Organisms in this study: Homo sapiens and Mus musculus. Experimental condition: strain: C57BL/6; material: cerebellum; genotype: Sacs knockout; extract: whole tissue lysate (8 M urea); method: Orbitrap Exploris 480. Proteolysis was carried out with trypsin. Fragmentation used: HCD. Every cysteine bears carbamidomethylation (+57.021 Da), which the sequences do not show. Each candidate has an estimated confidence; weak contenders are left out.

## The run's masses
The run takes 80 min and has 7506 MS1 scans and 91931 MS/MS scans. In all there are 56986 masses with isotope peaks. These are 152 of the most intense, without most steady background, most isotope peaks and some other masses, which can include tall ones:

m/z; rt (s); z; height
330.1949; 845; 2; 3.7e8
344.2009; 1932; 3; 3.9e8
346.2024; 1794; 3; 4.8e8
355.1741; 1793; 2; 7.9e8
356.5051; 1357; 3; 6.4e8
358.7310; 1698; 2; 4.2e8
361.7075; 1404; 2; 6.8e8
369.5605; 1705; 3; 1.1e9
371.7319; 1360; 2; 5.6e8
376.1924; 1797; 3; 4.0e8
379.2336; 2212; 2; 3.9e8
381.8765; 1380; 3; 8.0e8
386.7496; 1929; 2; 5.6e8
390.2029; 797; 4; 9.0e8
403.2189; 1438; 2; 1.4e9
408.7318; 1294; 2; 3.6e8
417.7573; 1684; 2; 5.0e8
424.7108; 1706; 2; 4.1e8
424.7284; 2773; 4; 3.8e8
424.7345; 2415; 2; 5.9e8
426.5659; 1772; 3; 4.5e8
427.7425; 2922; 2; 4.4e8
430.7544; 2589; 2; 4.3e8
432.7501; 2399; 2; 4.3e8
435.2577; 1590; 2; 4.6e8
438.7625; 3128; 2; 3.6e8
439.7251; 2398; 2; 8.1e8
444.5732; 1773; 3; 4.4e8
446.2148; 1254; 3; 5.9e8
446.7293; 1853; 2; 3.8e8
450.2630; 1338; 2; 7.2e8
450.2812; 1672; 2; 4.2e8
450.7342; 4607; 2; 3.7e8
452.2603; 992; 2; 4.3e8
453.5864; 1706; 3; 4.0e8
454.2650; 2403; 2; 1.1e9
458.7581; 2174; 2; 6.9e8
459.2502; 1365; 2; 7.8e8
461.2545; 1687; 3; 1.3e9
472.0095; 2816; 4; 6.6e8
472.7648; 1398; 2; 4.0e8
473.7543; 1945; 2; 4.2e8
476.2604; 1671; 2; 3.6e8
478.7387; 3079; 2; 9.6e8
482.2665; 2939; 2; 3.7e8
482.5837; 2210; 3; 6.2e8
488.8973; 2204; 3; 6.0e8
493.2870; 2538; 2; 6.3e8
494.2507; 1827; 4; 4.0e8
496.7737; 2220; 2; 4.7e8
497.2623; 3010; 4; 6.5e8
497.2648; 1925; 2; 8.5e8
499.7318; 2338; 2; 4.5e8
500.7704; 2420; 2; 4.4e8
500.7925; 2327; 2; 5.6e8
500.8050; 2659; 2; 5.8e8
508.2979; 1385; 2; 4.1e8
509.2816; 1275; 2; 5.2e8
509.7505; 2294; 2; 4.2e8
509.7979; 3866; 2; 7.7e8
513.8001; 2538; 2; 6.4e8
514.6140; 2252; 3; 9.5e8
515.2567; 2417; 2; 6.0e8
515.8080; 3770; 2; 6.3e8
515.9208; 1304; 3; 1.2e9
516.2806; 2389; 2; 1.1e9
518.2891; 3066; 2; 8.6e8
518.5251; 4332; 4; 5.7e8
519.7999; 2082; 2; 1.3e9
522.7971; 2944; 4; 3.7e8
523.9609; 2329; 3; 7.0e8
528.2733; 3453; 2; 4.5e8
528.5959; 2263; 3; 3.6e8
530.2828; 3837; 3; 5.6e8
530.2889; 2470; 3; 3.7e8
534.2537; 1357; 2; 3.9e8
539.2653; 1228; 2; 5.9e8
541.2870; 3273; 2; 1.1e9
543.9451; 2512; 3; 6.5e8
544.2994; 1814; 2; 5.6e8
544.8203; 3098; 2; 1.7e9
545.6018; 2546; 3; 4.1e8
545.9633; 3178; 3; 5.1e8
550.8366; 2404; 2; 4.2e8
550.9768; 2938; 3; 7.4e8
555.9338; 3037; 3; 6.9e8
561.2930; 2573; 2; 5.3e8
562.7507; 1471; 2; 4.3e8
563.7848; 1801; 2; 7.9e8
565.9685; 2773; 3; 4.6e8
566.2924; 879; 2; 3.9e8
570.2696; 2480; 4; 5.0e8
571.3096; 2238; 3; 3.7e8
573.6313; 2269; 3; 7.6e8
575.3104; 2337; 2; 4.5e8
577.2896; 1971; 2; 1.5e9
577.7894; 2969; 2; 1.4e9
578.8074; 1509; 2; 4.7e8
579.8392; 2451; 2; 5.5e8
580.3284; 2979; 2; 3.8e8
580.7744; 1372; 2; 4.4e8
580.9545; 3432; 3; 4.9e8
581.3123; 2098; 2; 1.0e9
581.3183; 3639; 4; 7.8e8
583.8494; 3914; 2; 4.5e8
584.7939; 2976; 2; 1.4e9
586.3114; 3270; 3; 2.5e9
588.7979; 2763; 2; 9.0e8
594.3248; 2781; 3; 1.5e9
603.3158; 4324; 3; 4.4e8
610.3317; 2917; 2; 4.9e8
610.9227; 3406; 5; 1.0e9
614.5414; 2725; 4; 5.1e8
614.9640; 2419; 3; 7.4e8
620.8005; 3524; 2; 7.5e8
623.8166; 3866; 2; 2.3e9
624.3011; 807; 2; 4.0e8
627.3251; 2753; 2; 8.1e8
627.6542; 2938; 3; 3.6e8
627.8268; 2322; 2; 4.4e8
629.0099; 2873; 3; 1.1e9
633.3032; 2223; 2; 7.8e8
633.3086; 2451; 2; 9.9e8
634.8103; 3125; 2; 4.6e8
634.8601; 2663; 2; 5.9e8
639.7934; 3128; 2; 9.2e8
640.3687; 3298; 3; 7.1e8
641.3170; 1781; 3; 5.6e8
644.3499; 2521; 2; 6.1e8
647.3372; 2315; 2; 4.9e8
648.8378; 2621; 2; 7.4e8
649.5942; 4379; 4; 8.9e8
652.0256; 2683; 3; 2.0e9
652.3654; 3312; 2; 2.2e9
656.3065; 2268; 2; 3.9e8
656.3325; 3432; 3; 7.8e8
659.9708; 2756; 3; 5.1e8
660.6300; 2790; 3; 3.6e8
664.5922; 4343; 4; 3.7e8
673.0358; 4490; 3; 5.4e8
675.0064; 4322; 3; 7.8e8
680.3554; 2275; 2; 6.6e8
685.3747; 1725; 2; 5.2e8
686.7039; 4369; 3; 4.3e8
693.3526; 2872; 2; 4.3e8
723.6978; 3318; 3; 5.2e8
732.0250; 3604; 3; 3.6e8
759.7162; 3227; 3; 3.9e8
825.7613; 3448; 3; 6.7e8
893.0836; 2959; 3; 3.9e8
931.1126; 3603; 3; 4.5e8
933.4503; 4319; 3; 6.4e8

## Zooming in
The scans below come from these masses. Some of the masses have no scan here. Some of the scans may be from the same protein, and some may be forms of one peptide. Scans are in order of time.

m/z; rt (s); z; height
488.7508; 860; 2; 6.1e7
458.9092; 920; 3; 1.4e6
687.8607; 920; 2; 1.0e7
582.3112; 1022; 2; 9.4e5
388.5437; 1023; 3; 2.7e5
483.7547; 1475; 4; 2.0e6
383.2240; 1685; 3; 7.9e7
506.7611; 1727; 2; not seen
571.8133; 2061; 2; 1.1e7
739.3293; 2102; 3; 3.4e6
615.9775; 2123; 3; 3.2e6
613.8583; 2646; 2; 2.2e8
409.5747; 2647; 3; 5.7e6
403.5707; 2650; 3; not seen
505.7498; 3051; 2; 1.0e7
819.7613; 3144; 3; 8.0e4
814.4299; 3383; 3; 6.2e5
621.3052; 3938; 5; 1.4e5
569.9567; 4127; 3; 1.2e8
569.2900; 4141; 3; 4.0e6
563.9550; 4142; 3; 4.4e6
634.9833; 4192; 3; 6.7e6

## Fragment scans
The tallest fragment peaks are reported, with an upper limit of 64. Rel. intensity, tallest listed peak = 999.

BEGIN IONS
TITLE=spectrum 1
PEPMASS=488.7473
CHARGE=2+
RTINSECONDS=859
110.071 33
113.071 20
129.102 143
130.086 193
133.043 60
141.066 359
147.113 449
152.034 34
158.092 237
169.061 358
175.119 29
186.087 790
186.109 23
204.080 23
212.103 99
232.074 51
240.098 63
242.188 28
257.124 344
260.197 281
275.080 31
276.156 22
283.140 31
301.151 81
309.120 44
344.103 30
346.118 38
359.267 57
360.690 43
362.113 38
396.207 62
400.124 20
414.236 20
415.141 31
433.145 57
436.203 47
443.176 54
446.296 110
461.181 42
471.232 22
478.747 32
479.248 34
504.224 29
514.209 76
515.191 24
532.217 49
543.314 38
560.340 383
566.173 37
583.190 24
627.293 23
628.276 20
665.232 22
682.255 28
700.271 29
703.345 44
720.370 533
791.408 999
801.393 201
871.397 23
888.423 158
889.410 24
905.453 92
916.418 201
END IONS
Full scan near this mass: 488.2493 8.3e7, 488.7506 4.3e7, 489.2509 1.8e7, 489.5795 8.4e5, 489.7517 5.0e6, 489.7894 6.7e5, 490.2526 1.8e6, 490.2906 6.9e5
Hits:
1) ANACNSVIK, 0.99
Protein: Sarcoplasmic/endoplasmic reticulum calcium ATPase 2 (Atp2a2, O55143)
Annotation: {"129.102": "y1-H2O", "130.086": "y1-NH3", "133.043": "C(cam) immonium", "147.113": "y1", "158.092": "a2", "169.061": "b2-NH3", "186.087": "b2", "204.080": "int. AC-CO", "232.074": "int. AC", "240.098": "b3-NH3", "242.188": "y2-H2O", "257.124": "b3", "260.197": "y2", "275.080": "int. CN", "283.140": "int. NSV-H2O", "301.151": "int. NSV", "344.103": "int. CNS-H2O", "346.118": "int. NAC", "359.267": "y3", "360.690": "y6^2+", "362.113": "int. CNS", "396.207": "y7^2+", "400.124": "b4-NH3", "414.236": "int. NSVI", "446.296": "y4", "461.181": "int. CNSV", "543.314": "y5-NH3", "560.340": "y5", "700.271": "b7-NH3", "703.345": "y6-NH3", "720.370": "y6", "791.408": "y7", "888.423": "y8-NH3", "905.453": "y8"}

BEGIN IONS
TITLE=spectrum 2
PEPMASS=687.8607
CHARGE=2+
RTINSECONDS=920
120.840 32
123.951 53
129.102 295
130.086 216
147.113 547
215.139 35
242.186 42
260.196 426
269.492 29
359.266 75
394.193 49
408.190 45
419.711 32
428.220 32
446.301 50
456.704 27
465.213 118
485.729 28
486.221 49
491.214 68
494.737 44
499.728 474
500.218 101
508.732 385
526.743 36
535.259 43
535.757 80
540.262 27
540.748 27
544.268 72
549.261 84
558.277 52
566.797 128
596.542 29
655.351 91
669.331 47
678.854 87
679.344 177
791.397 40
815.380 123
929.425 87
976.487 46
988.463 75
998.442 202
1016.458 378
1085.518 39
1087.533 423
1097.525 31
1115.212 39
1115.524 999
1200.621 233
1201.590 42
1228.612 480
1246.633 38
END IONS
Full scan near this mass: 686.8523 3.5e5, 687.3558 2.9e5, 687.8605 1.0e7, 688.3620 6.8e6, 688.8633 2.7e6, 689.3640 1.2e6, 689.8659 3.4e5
Compared with scan 1, this peptide measures about 398.23 Da heavier. The peaks in common include that scan's y1, y2, y3 and y4. Shifted by that mass: that scan's b3 to 655.351 (b6 here).
Hits:
1) IERANACNSVIK, 0.99
Protein: Sarcoplasmic/endoplasmic reticulum calcium ATPase 2 (Atp2a2, O55143)
Annotation: {"129.102": "y1-H2O", "130.086": "y1-NH3", "147.113": "y1", "215.139": "a2", "242.186": "y2-H2O", "260.196": "y2", "359.266": "y3", "408.190": "b7^2+", "446.301": "y4", "456.704": "b8-NH3^2+", "465.213": "b8^2+", "499.728": "b9-H2O^2+", "500.218": "b9-NH3^2+", "508.732": "b9^2+", "549.261": "b10-H2O^2+", "566.797": "y10^2+", "655.351": "b6", "678.854": "precursor-H2O^2+", "679.344": "precursor-NH3^2+", "815.380": "b7", "929.425": "b8", "976.487": "y9", "988.463": "a9", "998.442": "b9-H2O", "1016.458": "b9", "1087.533": "a10", "1115.524": "b10", "1228.612": "b11"}

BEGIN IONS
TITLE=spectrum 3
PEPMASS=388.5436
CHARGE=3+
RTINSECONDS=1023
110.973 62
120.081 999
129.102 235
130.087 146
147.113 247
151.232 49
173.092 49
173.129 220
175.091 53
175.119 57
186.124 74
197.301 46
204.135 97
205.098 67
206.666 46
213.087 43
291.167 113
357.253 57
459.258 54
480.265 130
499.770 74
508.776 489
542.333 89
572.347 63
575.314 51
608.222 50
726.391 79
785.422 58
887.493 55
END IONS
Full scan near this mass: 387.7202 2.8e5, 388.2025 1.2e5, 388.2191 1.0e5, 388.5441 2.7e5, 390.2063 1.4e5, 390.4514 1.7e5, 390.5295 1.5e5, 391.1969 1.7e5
Hits:
1) FGGSRTGPLSGK, 0.90
Protein: Probable ATP-dependent RNA helicase DDX5 (Ddx5, Q61656)
Annotation: {"120.081": "F immonium", "129.102": "y1-H2O", "130.087": "y1-NH3", "147.113": "y1", "186.124": "y2-H2O", "204.135": "y2", "205.098": "b2", "291.167": "y3", "480.265": "y10^2+", "499.770": "y11-H2O^2+", "508.776": "y11^2+"}

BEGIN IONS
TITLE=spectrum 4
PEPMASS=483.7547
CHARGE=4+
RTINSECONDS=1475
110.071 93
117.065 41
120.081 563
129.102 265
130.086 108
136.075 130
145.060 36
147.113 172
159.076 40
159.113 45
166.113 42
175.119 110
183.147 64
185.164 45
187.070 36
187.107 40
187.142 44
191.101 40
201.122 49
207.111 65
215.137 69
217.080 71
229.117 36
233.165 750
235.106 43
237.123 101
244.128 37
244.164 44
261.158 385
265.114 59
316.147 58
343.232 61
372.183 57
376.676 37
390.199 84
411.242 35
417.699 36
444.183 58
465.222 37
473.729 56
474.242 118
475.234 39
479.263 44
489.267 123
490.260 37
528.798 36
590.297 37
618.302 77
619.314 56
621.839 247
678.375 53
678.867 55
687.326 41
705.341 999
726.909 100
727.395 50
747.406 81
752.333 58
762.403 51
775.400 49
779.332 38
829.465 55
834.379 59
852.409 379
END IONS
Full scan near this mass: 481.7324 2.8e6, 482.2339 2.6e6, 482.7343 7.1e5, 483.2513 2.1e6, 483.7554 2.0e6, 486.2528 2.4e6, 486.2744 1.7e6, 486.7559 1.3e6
Hits:
1) GSTYAPIGEVQKDDKPVK, 0.99
Protein: Sarcoplasmic/endoplasmic reticulum calcium ATPase 2 (Atp2a2, O55143)
Annotation: {"117.065": "a2", "129.102": "y1-H2O", "130.086": "y1-NH3", "136.075": "Y immonium", "145.060": "b2", "147.113": "y1", "343.232": "y3", "479.263": "y8^2+", "528.798": "y9^2+", "621.839": "y11^2+", "678.375": "y12^2+", "726.909": "y13^2+", "829.465": "y7"}

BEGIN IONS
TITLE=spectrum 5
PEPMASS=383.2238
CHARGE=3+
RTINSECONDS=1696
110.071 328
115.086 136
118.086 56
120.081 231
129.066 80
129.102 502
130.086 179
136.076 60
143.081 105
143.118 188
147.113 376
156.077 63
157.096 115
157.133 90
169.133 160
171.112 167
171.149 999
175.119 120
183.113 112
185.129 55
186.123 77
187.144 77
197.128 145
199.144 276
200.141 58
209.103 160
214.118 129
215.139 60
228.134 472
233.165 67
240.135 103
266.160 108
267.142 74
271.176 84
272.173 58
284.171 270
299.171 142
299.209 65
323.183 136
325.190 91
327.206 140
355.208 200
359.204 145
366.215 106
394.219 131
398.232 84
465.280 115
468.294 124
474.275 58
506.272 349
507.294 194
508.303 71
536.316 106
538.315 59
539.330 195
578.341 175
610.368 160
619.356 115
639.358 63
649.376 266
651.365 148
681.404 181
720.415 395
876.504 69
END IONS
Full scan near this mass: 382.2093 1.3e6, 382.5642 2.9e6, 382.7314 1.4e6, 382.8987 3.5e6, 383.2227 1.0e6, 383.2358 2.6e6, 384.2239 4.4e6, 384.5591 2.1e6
Hits:
1) VQAPPNIVGPR, 0.75
2) QVAPAGAHVAVK, 0.05
3) anything else, 0.20
More than one peptide fits the precursor and some of the fragments.
Protein: Hemicentin-2 (HMCN2, Q8NDA2, Homo sapiens), if the peptide is right
Annotation, assuming the first: {"175.119": "y1", "200.141": "a2", "228.134": "b2", "271.176": "y5^2+", "272.173": "y2", "299.171": "b3", "876.504": "b9"}

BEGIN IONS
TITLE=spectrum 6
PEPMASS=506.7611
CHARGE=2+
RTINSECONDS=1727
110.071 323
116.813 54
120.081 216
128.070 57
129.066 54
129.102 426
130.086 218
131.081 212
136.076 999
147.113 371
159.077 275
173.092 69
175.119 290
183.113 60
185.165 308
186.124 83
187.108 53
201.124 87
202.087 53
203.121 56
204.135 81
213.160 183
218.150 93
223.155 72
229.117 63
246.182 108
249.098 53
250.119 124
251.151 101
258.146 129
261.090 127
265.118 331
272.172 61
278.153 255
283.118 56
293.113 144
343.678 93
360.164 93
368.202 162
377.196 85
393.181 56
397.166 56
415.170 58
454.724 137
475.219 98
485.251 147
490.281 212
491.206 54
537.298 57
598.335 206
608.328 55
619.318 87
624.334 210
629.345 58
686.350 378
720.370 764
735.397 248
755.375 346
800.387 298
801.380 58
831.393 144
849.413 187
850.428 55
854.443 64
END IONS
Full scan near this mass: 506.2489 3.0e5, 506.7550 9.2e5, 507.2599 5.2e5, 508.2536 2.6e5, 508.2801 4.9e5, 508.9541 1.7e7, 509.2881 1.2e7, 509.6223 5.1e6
Hits:
1) SAVMSATFAK, 0.99
Protein: Cytoplasmic dynein 1 intermediate chain 2 (Dync1i2, O88487)
Annotation: {"120.081": "F immonium", "129.102": "y1-H2O", "130.086": "y1-NH3", "131.081": "a2", "147.113": "y1", "159.077": "b2", "201.124": "y2-NH3", "218.150": "y2", "258.146": "b3", "537.298": "y5", "624.334": "y6", "755.375": "y7", "854.443": "y8"}

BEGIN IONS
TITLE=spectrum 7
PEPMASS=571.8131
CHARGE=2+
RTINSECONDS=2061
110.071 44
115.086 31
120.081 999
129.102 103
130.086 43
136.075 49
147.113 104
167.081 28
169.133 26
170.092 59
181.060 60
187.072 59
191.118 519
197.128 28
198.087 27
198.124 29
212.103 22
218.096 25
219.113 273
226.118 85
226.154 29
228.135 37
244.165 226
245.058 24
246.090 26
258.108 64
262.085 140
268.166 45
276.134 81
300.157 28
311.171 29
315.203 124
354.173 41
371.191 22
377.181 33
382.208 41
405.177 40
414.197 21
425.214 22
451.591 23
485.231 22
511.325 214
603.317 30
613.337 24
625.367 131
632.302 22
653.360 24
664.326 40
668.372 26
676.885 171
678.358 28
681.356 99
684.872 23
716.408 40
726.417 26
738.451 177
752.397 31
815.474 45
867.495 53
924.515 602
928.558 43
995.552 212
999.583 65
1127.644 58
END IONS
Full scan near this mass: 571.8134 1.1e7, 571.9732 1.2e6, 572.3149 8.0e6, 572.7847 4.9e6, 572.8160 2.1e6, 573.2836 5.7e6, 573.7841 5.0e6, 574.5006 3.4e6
Hits:
1) FAGELNPVAPK, 0.99
Protein: AP-3 complex subunit delta-1 (Ap3d1, O54774)
Annotation: {"120.081": "F immonium", "129.102": "y1-H2O", "130.086": "y1-NH3", "147.113": "y1", "169.133": "int. PV-CO", "187.072": "int. GE", "191.118": "a2", "197.128": "int. PV", "212.103": "int. NP", "219.113": "b2", "226.154": "y2-H2O", "228.135": "int. LN", "244.165": "y2", "258.108": "int. AGE", "268.166": "int. PVA", "276.134": "b3", "300.157": "int. GEL", "311.171": "int. NPV", "315.203": "y3", "371.191": "int. AGEL", "377.181": "a4", "382.208": "int. NPVA", "405.177": "b4", "414.197": "int. GELN", "511.325": "y5", "625.367": "y6", "632.302": "b6", "738.451": "y7", "867.495": "y8", "924.515": "y9", "995.552": "y10"}

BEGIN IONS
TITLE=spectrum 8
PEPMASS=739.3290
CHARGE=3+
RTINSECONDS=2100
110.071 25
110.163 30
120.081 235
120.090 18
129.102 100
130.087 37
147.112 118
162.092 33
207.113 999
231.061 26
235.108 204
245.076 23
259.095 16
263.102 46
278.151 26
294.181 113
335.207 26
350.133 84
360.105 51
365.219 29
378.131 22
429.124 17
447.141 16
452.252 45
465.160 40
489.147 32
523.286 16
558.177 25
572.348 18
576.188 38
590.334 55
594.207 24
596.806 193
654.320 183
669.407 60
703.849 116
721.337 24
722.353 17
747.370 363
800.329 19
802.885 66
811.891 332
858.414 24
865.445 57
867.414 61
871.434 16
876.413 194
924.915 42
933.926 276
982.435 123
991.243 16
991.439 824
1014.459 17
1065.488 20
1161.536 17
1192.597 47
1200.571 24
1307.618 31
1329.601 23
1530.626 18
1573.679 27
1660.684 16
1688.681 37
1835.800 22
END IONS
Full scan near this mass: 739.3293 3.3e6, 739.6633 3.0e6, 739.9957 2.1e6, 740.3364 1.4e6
Hits:
1) SFDDEESVDGNRPSSAASAFK, 0.99
Protein: CLIP-associating protein 2 (Clasp2, Q8BRT1)
Annotation: {"120.081": "F immonium", "129.102": "y1-H2O", "130.087": "y1-NH3", "147.112": "y1", "207.113": "a2", "231.061": "int. DD", "235.108": "b2", "245.076": "int. DE", "259.095": "int. EE", "263.102": "int. FD", "294.181": "y2", "350.133": "b3", "360.105": "int. DDE", "365.219": "y3", "378.131": "int. FDD", "452.252": "y4", "465.160": "b4", "489.147": "int. DDEE", "523.286": "y5", "576.188": "b5-H2O", "594.207": "b5", "596.806": "y12^2+", "654.320": "y13^2+", "703.849": "y14^2+", "747.370": "y15^2+", "802.885": "y16-H2O^2+", "811.891": "y16^2+", "865.445": "y9", "867.414": "y17-H2O^2+", "876.413": "y17^2+", "924.915": "y18-H2O^2+", "933.926": "y18^2+", "982.435": "y19-H2O^2+", "991.439": "y19^2+", "1192.597": "y12", "1307.618": "y13"}

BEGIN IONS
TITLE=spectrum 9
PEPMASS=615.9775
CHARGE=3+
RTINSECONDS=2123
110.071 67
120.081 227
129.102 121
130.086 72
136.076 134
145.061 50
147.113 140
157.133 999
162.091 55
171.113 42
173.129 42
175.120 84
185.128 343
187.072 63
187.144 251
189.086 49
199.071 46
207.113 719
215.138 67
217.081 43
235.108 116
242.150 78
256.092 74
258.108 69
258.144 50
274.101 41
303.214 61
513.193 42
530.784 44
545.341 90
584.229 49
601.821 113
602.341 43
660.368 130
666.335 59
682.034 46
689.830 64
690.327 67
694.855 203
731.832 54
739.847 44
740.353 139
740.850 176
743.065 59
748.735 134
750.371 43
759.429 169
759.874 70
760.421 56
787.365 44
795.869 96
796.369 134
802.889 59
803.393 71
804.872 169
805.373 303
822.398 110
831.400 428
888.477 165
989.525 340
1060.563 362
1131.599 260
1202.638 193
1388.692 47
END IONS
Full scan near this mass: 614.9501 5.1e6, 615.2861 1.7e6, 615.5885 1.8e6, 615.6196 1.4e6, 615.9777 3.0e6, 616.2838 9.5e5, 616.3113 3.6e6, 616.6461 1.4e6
Hits:
1) ALGSEGEAAATEVDLERK, 0.99
Protein: STE20-like serine/threonine-protein kinase (Slk, O54988)
Annotation: {"129.102": "y1-H2O", "130.086": "y1-NH3", "145.061": "int. GS", "147.113": "y1", "157.133": "a2", "171.113": "int. LG", "185.128": "b2", "187.072": "int. EG", "189.086": "int. SE-CO", "199.071": "int. SE-H2O", "217.081": "int. SE", "242.150": "b3", "256.092": "int. GSE-H2O", "258.108": "int. GEA", "258.144": "int. LGS", "274.101": "int. GSE", "303.214": "y2", "530.784": "y9^2+", "545.341": "y4", "601.821": "y11^2+", "660.368": "y5", "694.855": "y13^2+", "750.371": "y14-H2O^2+", "759.429": "y6", "802.889": "y15^2+", "803.393": "y15^2+ isotope", "822.398": "y16-H2O^2+", "831.400": "y16^2+", "888.477": "y7", "989.525": "y8", "1060.563": "y9", "1131.599": "y10", "1202.638": "y11", "1388.692": "y13"}

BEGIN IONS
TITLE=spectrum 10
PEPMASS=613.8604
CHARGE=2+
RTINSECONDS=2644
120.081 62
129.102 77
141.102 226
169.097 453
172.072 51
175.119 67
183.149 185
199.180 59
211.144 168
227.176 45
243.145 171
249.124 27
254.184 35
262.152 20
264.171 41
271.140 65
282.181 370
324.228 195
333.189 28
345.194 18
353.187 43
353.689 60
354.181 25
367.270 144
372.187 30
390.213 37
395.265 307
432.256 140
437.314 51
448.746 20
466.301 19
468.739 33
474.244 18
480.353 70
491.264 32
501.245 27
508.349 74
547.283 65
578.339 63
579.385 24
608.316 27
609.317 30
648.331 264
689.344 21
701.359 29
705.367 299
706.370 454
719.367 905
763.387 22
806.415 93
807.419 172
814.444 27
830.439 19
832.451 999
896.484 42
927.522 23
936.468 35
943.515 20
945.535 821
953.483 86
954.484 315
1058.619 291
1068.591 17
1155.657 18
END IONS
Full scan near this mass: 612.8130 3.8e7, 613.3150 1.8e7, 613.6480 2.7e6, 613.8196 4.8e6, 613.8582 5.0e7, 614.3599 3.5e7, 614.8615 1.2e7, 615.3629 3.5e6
Hits:
1) APILIATDVASR, 0.99
Protein: Probable ATP-dependent RNA helicase DDX5 (Ddx5, Q61656) (or a close relative)
Annotation: {"141.102": "a2", "169.097": "b2", "175.119": "y1", "183.149": "int. PI-CO", "199.180": "int. IL-CO", "211.144": "int. PI", "227.176": "int. IL", "254.184": "a3", "262.152": "y2", "264.171": "b3-H2O", "282.181": "b3", "324.228": "int. PIL", "333.189": "y3", "367.270": "a4", "395.265": "b4", "432.256": "y4", "437.314": "int. PILI", "480.353": "a5", "508.349": "b5", "547.283": "y5", "578.339": "y11^2+", "579.385": "b6", "648.331": "y6", "701.359": "y7-H2O", "719.367": "y7", "814.444": "y8-H2O", "832.451": "y8", "927.522": "y9-H2O", "945.535": "y9", "1058.619": "y10"}
Apparently also in the isolation window: GGGVFTPGAAFSR, charge 2, m/z 612.31; its peaks: b3 172.072, b4 271.140, y6 608.316, y7 705.367, y8 806.415, y9 953.483

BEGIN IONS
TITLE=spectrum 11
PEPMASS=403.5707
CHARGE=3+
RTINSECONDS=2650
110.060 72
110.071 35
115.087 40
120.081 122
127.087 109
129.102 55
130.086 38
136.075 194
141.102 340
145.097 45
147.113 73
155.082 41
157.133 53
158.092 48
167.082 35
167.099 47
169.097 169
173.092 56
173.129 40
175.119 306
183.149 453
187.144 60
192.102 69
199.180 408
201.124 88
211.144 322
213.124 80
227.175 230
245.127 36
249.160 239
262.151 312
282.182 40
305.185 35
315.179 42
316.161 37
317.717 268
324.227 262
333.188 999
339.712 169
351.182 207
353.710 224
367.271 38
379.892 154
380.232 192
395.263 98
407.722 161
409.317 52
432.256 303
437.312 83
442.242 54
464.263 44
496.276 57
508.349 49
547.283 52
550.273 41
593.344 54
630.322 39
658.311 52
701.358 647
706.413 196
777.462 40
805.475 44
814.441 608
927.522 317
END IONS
Compared with scan 10, this peptide measures about 18.02 Da lighter. Shared peaks include scan 10's b3, b4, b5, y1, y2, y3, y4 and y5. Moved by the same mass: that scan's y6 to 630.322, y7 to 701.358, y8 to 814.441, y9 to 927.522.
Hits:
1) APILIAT[-18.0106]DVASR, 0.85
2) anything else, 0.15
Protein: Probable ATP-dependent RNA helicase DDX5 (Ddx5, Q61656) (or a close relative)
Annotation: {"127.087": "int. AT[-18.0106]-CO", "141.102": "a2", "155.082": "int. AT[-18.0106]", "158.092": "y1-NH3", "167.099": "y3^2+", "169.097": "b2", "175.119": "y1", "183.149": "int. PI-CO", "199.180": "int. IL-CO", "211.144": "int. PI", "227.175": "int. IL", "245.127": "y2-NH3", "262.151": "y2", "282.182": "b3", "315.179": "y3-H2O", "316.161": "y3-NH3", "324.227": "int. PIL", "333.188": "y3", "351.182": "y7^2+", "367.271": "a4", "379.892": "y11^3+", "395.263": "b4", "407.722": "y8^2+", "432.256": "y4", "437.312": "int. PILI", "464.263": "y9^2+", "508.349": "b5", "547.283": "y5", "630.322": "y6", "701.358": "y7", "814.441": "y8", "927.522": "y9"}

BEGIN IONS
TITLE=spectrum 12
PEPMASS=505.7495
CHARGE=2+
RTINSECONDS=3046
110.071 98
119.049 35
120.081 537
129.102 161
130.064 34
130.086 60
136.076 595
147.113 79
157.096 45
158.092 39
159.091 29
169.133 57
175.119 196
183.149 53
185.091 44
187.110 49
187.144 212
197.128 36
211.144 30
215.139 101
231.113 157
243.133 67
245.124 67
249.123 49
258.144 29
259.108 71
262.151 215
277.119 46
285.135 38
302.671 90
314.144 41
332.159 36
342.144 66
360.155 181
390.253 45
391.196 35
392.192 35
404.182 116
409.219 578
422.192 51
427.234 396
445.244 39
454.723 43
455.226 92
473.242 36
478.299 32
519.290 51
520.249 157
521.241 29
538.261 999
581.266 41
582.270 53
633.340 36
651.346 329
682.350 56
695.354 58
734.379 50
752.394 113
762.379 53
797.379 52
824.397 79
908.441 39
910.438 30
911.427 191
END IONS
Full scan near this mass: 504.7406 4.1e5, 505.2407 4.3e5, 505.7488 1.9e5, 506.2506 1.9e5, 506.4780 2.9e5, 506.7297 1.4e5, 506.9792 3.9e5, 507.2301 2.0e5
Hits:
1) EFT[-18.0106]LEFSR, 0.80
2) E[-18.0106]FTLEFSR, 0.10
The peaks do not settle the modification site.
Protein: Sarcoplasmic/endoplasmic reticulum calcium ATPase 2 (Atp2a2, O55143) (or a close relative)
Annotation, assuming the first: {"120.081": "F immonium", "158.092": "y1-NH3", "169.133": "int. T[-18.0106]L-CO", "175.119": "y1", "197.128": "int. T[-18.0106]L", "215.139": "int. LE-CO", "231.113": "int. FT[-18.0106]", "243.133": "int. LE", "245.124": "y2-NH3", "249.123": "a2", "259.108": "b2-H2O", "262.151": "y2", "277.119": "b2", "332.159": "a3", "342.144": "b3-H2O", "360.155": "b3", "392.192": "y3-NH3", "409.219": "y3", "445.244": "a4", "455.226": "b4-H2O", "473.242": "b4", "520.249": "y4-H2O", "538.261": "y4", "633.340": "y5-H2O", "651.346": "y5", "734.379": "y6"}

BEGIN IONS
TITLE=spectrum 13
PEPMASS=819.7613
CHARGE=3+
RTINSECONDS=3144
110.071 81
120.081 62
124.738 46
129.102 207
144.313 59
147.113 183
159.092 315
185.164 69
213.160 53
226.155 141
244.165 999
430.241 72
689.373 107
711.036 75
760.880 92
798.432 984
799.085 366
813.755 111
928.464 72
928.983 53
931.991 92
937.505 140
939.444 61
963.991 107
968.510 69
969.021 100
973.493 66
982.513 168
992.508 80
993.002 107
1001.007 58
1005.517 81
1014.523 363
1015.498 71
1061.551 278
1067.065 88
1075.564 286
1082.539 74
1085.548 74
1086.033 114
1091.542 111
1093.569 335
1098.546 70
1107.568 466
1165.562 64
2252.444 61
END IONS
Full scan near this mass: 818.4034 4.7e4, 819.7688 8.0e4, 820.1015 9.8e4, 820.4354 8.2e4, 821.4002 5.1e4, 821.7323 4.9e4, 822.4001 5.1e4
Hits:
1) IVDQIRPDRQTLM[+15.9949]WSATWPK, 0.90
Protein: Probable ATP-dependent RNA helicase DDX5 (Ddx5, Q61656) (or a close relative)
Annotation: {"129.102": "y1-H2O", "147.113": "y1", "159.092": "W immonium", "185.164": "a2", "213.160": "b2", "226.155": "y2-H2O", "244.165": "y2", "430.241": "y3", "689.373": "y6", "760.880": "y12^2+", "798.432": "precursor-CH4SO^3+", "813.755": "precursor-H2O^3+", "928.464": "b15^2+", "937.505": "b8", "963.991": "b16^2+", "992.508": "y16-H2O^2+", "993.002": "y16-NH3^2+", "1005.517": "b17-H2O^2+", "1014.523": "b17^2+", "1098.546": "b18-H2O^2+", "1107.568": "b18^2+"}

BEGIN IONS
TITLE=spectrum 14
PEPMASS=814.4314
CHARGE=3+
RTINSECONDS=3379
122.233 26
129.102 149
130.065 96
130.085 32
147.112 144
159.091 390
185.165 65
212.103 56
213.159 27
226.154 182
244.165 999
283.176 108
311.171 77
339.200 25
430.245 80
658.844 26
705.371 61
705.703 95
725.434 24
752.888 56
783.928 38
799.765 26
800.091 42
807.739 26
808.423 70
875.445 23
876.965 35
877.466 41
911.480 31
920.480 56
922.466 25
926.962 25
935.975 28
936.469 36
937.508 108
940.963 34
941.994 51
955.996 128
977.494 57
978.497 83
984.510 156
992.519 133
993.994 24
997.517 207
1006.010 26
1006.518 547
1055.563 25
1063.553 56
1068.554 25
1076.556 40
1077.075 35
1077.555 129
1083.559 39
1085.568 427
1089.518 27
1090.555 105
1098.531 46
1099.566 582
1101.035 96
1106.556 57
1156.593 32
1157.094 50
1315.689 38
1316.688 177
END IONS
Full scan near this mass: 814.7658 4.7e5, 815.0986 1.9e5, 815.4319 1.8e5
Compared with scan 13, this peptide measures about 15.99 Da lighter. Recurring here: scan 13's b2, b8, y1, y2 and y3. Moved by the same mass, divided by the ion's charge: that scan's b15^2+ to 920.480, b16^2+ to 955.996, b17^2+ to 1006.518, b18^2+ to 1099.566, y12^2+ to 752.888.
Hits:
1) IVDQIRPDRQTLMWSATWPK, 0.99
Protein: Probable ATP-dependent RNA helicase DDX5 (Ddx5, Q61656) (or a close relative)
Annotation: {"129.102": "y1-H2O", "130.085": "y1-NH3", "147.112": "y1", "159.091": "W immonium", "185.165": "a2", "213.159": "b2", "226.154": "y2-H2O", "244.165": "y2", "430.245": "y3", "705.371": "y17^3+", "705.703": "y17^3+ isotope", "725.434": "b6", "752.888": "y12^2+", "783.928": "b13^2+", "808.423": "precursor-H2O^3+", "875.445": "y7", "876.965": "b14^2+", "877.466": "b14^2+ isotope", "911.480": "b15-H2O^2+", "920.480": "b15^2+", "937.508": "b8", "955.996": "b16^2+", "984.510": "y16-H2O^2+", "997.517": "b17-H2O^2+", "1006.518": "b17^2+", "1090.555": "b18-H2O^2+", "1099.566": "b18^2+", "1106.556": "y18-NH3^2+"}

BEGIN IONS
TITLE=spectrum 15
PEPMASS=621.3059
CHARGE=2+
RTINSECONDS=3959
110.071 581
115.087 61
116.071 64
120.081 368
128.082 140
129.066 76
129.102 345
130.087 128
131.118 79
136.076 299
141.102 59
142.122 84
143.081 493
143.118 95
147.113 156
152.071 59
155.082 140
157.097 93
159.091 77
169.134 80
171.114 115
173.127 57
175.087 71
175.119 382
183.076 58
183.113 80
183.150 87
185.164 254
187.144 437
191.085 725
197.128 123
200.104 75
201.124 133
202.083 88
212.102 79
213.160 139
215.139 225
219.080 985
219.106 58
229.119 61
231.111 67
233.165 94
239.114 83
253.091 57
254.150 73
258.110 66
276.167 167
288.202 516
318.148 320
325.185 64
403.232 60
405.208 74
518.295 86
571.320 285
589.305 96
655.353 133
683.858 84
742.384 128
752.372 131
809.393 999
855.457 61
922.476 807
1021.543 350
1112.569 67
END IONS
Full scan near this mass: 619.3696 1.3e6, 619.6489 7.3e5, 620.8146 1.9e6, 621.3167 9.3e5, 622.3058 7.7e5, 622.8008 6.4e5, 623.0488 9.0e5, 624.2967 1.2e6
Hits:
1) SMTLGYWDIR, 0.90
Protein: Glutathione S-transferase Mu 4 (GSTM4, Q03013, Homo sapiens)
Annotation: {"136.076": "Y immonium", "143.118": "int. LG-CO", "159.091": "W immonium", "171.114": "int. LG", "175.119": "y1", "187.144": "int. TL-CO", "191.085": "a2", "197.128": "int. TL-H2O", "201.124": "int. DI-CO", "215.139": "int. TL", "219.080": "b2", "229.119": "int. DI", "288.202": "y2", "403.232": "y3", "589.305": "y4", "752.372": "y5", "809.393": "y6", "922.476": "y7"}

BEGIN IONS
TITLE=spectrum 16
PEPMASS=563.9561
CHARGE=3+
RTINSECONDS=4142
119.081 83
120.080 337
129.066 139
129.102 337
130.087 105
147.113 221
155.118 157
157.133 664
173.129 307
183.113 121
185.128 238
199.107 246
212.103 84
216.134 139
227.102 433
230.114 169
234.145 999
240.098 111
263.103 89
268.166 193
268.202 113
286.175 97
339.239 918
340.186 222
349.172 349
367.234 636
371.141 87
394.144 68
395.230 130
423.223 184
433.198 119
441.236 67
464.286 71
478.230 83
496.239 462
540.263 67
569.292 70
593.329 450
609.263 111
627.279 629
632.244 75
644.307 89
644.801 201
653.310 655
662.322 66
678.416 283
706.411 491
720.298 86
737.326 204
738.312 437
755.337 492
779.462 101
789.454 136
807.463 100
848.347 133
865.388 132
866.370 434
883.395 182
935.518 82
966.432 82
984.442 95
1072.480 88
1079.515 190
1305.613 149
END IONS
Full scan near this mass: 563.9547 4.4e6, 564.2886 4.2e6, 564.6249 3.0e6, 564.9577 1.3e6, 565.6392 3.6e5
Hits: unidentified

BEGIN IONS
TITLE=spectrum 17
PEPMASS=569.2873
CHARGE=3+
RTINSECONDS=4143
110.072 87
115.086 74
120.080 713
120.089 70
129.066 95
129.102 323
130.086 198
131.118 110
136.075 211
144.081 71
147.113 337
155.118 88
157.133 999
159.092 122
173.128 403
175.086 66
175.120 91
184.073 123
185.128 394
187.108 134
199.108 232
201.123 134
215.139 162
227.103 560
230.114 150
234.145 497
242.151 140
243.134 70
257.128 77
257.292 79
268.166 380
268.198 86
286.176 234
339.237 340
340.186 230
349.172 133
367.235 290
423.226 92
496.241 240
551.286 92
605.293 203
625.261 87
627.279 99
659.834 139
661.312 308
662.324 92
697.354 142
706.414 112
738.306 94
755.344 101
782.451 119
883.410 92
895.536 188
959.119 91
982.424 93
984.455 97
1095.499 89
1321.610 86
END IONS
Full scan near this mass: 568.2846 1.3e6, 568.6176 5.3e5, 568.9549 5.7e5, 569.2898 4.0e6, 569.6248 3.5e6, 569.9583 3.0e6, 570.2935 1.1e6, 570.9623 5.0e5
Hits:
1) ALTVP[+15.9949]ELT[-18.0106]QQMFDSK, 0.75
2) ALTVPELT[-18.0106]QQM[+15.9949]FDSK, 0.15
3) anything else, 0.10
The peaks do not settle the modification site.
Protein: Tubulin beta-2A chain (Tubb2a, Q7TMM9) (or a close relative)
Annotation, assuming the first: {"120.080": "F immonium", "129.102": "y1-H2O", "130.086": "y1-NH3", "147.113": "y1", "157.133": "a2", "173.128": "int. TV-CO", "175.086": "y3^2+", "185.128": "b2", "201.123": "int. TV", "215.139": "int. LT", "234.145": "y2", "243.134": "int. EL", "268.166": "b3-H2O", "286.176": "b3", "349.172": "y3", "367.235": "b4-H2O", "496.241": "y4", "627.279": "y5", "661.312": "y11^2+", "738.306": "y6-NH3", "755.344": "y6", "883.410": "y7", "1321.610": "y11"}

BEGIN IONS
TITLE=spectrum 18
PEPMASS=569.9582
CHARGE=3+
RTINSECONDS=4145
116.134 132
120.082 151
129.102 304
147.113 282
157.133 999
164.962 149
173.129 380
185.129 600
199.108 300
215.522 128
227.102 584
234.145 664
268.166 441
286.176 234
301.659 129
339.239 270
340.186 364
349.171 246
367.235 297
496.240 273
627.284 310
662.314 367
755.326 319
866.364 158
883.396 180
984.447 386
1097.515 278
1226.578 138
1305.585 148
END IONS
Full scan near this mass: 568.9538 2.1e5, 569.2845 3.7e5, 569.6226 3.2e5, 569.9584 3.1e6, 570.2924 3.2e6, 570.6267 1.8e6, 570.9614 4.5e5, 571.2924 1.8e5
Hits:
1) ALTVPELTQQMFDSK, 0.99
Protein: Tubulin beta-2A chain (Tubb2a, Q7TMM9) (or a close relative)
Annotation: {"120.082": "F immonium", "129.102": "y1-H2O", "147.113": "y1", "157.133": "a2", "185.129": "b2", "199.108": "int. PE-CO", "227.102": "int. PE", "234.145": "y2", "268.166": "b3-H2O", "286.176": "b3", "340.186": "int. PEL", "349.171": "y3", "367.235": "b4-H2O", "496.240": "y4", "627.284": "y5", "662.314": "y11^2+", "866.364": "y7-NH3", "883.396": "y7", "984.447": "y8", "1097.515": "y9", "1226.578": "y10"}

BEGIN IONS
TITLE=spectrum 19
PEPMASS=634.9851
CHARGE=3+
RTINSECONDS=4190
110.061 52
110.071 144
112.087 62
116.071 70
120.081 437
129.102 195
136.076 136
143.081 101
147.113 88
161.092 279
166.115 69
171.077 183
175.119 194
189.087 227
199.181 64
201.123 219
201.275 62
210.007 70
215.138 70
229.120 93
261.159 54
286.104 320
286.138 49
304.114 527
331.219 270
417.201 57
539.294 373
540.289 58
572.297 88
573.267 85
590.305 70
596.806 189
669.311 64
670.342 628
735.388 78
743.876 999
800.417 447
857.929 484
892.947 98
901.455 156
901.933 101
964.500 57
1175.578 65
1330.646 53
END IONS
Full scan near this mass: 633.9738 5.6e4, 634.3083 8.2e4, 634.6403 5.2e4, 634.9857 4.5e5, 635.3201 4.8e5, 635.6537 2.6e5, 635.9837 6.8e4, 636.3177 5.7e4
Hits:
1) TSDIFFDNFIISGDRR, 0.99
Protein: Calnexin (Canx, P35564)
Annotation: {"112.087": "R-NH3 immonium", "120.081": "F immonium", "161.092": "a2", "166.115": "y2^2+", "171.077": "b2-H2O", "175.119": "y1", "189.087": "b2", "201.123": "int. IS", "229.120": "int. DI", "261.159": "int. IF", "286.104": "b3-H2O", "304.114": "b3", "331.219": "y2", "417.201": "b4", "539.294": "y9^2+", "590.305": "y5", "596.806": "y10^2+", "670.342": "y11^2+", "743.876": "y12^2+", "800.417": "y13^2+", "857.929": "y14^2+", "901.455": "y15^2+", "1175.578": "y10-NH3"}

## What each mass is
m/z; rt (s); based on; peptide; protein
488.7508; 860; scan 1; ANACNSVIK; Atp2a2
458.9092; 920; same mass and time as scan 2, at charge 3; IERANACNSVIK; Atp2a2
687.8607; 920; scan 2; IERANACNSVIK; Atp2a2
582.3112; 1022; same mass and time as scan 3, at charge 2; FGGSRTGPLSGK; Ddx5
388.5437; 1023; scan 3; FGGSRTGPLSGK; Ddx5
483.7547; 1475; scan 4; GSTYAPIGEVQKDDKPVK; Atp2a2
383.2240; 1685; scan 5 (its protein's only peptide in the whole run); VQAPPNIVGPR (uncertain); HMCN2, if the peptide is right (rests on one peptide)
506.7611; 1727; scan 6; SAVMSATFAK; Dync1i2
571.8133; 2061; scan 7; FAGELNPVAPK; Ap3d1
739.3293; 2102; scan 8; SFDDEESVDGNRPSSAASAFK; Clasp2
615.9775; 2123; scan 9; ALGSEGEAAATEVDLERK; Slk
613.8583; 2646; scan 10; APILIATDVASR; Ddx5 (or a close relative)
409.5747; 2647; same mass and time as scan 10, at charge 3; APILIATDVASR; Ddx5 (or a close relative)
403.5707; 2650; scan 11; APILIAT[-18.0106]DVASR; Ddx5 (or a close relative)
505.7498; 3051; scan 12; EFT[-18.0106]LEFSR (site uncertain); Atp2a2 (or a close relative)
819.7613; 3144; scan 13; IVDQIRPDRQTLM[+15.9949]WSATWPK; Ddx5 (or a close relative)
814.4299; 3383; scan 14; IVDQIRPDRQTLMWSATWPK; Ddx5 (or a close relative)
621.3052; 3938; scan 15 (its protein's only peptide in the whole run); SMTLGYWDIR; GSTM4 (rests on one peptide)
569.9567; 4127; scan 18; ALTVPELTQQMFDSK; Tubb2a (or a close relative)
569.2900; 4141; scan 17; ALTVP[+15.9949]ELT[-18.0106]QQMFDSK (site uncertain); Tubb2a (or a close relative)
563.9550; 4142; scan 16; unknown; -
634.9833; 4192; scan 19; TSDIFFDNFIISGDRR; Canx

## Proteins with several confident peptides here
- Scans 1, 2, 4 and 12: 4 peptides of Sarcoplasmic/endoplasmic reticulum calcium ATPase 2 (Atp2a2, O55143). These scans cover residues 386-403, 465-476 and 482-489 of its 1044 residues. 1 of the peptides could also come from a close relative.
- Scans 3, 10, 11, 13 and 14: 3 peptides of Probable ATP-dependent RNA helicase DDX5 (Ddx5, Q61656). These scans cover residues 21-32, 265-284 and 392-403 of its 614 residues. 2 of the peptides could also come from a close relative.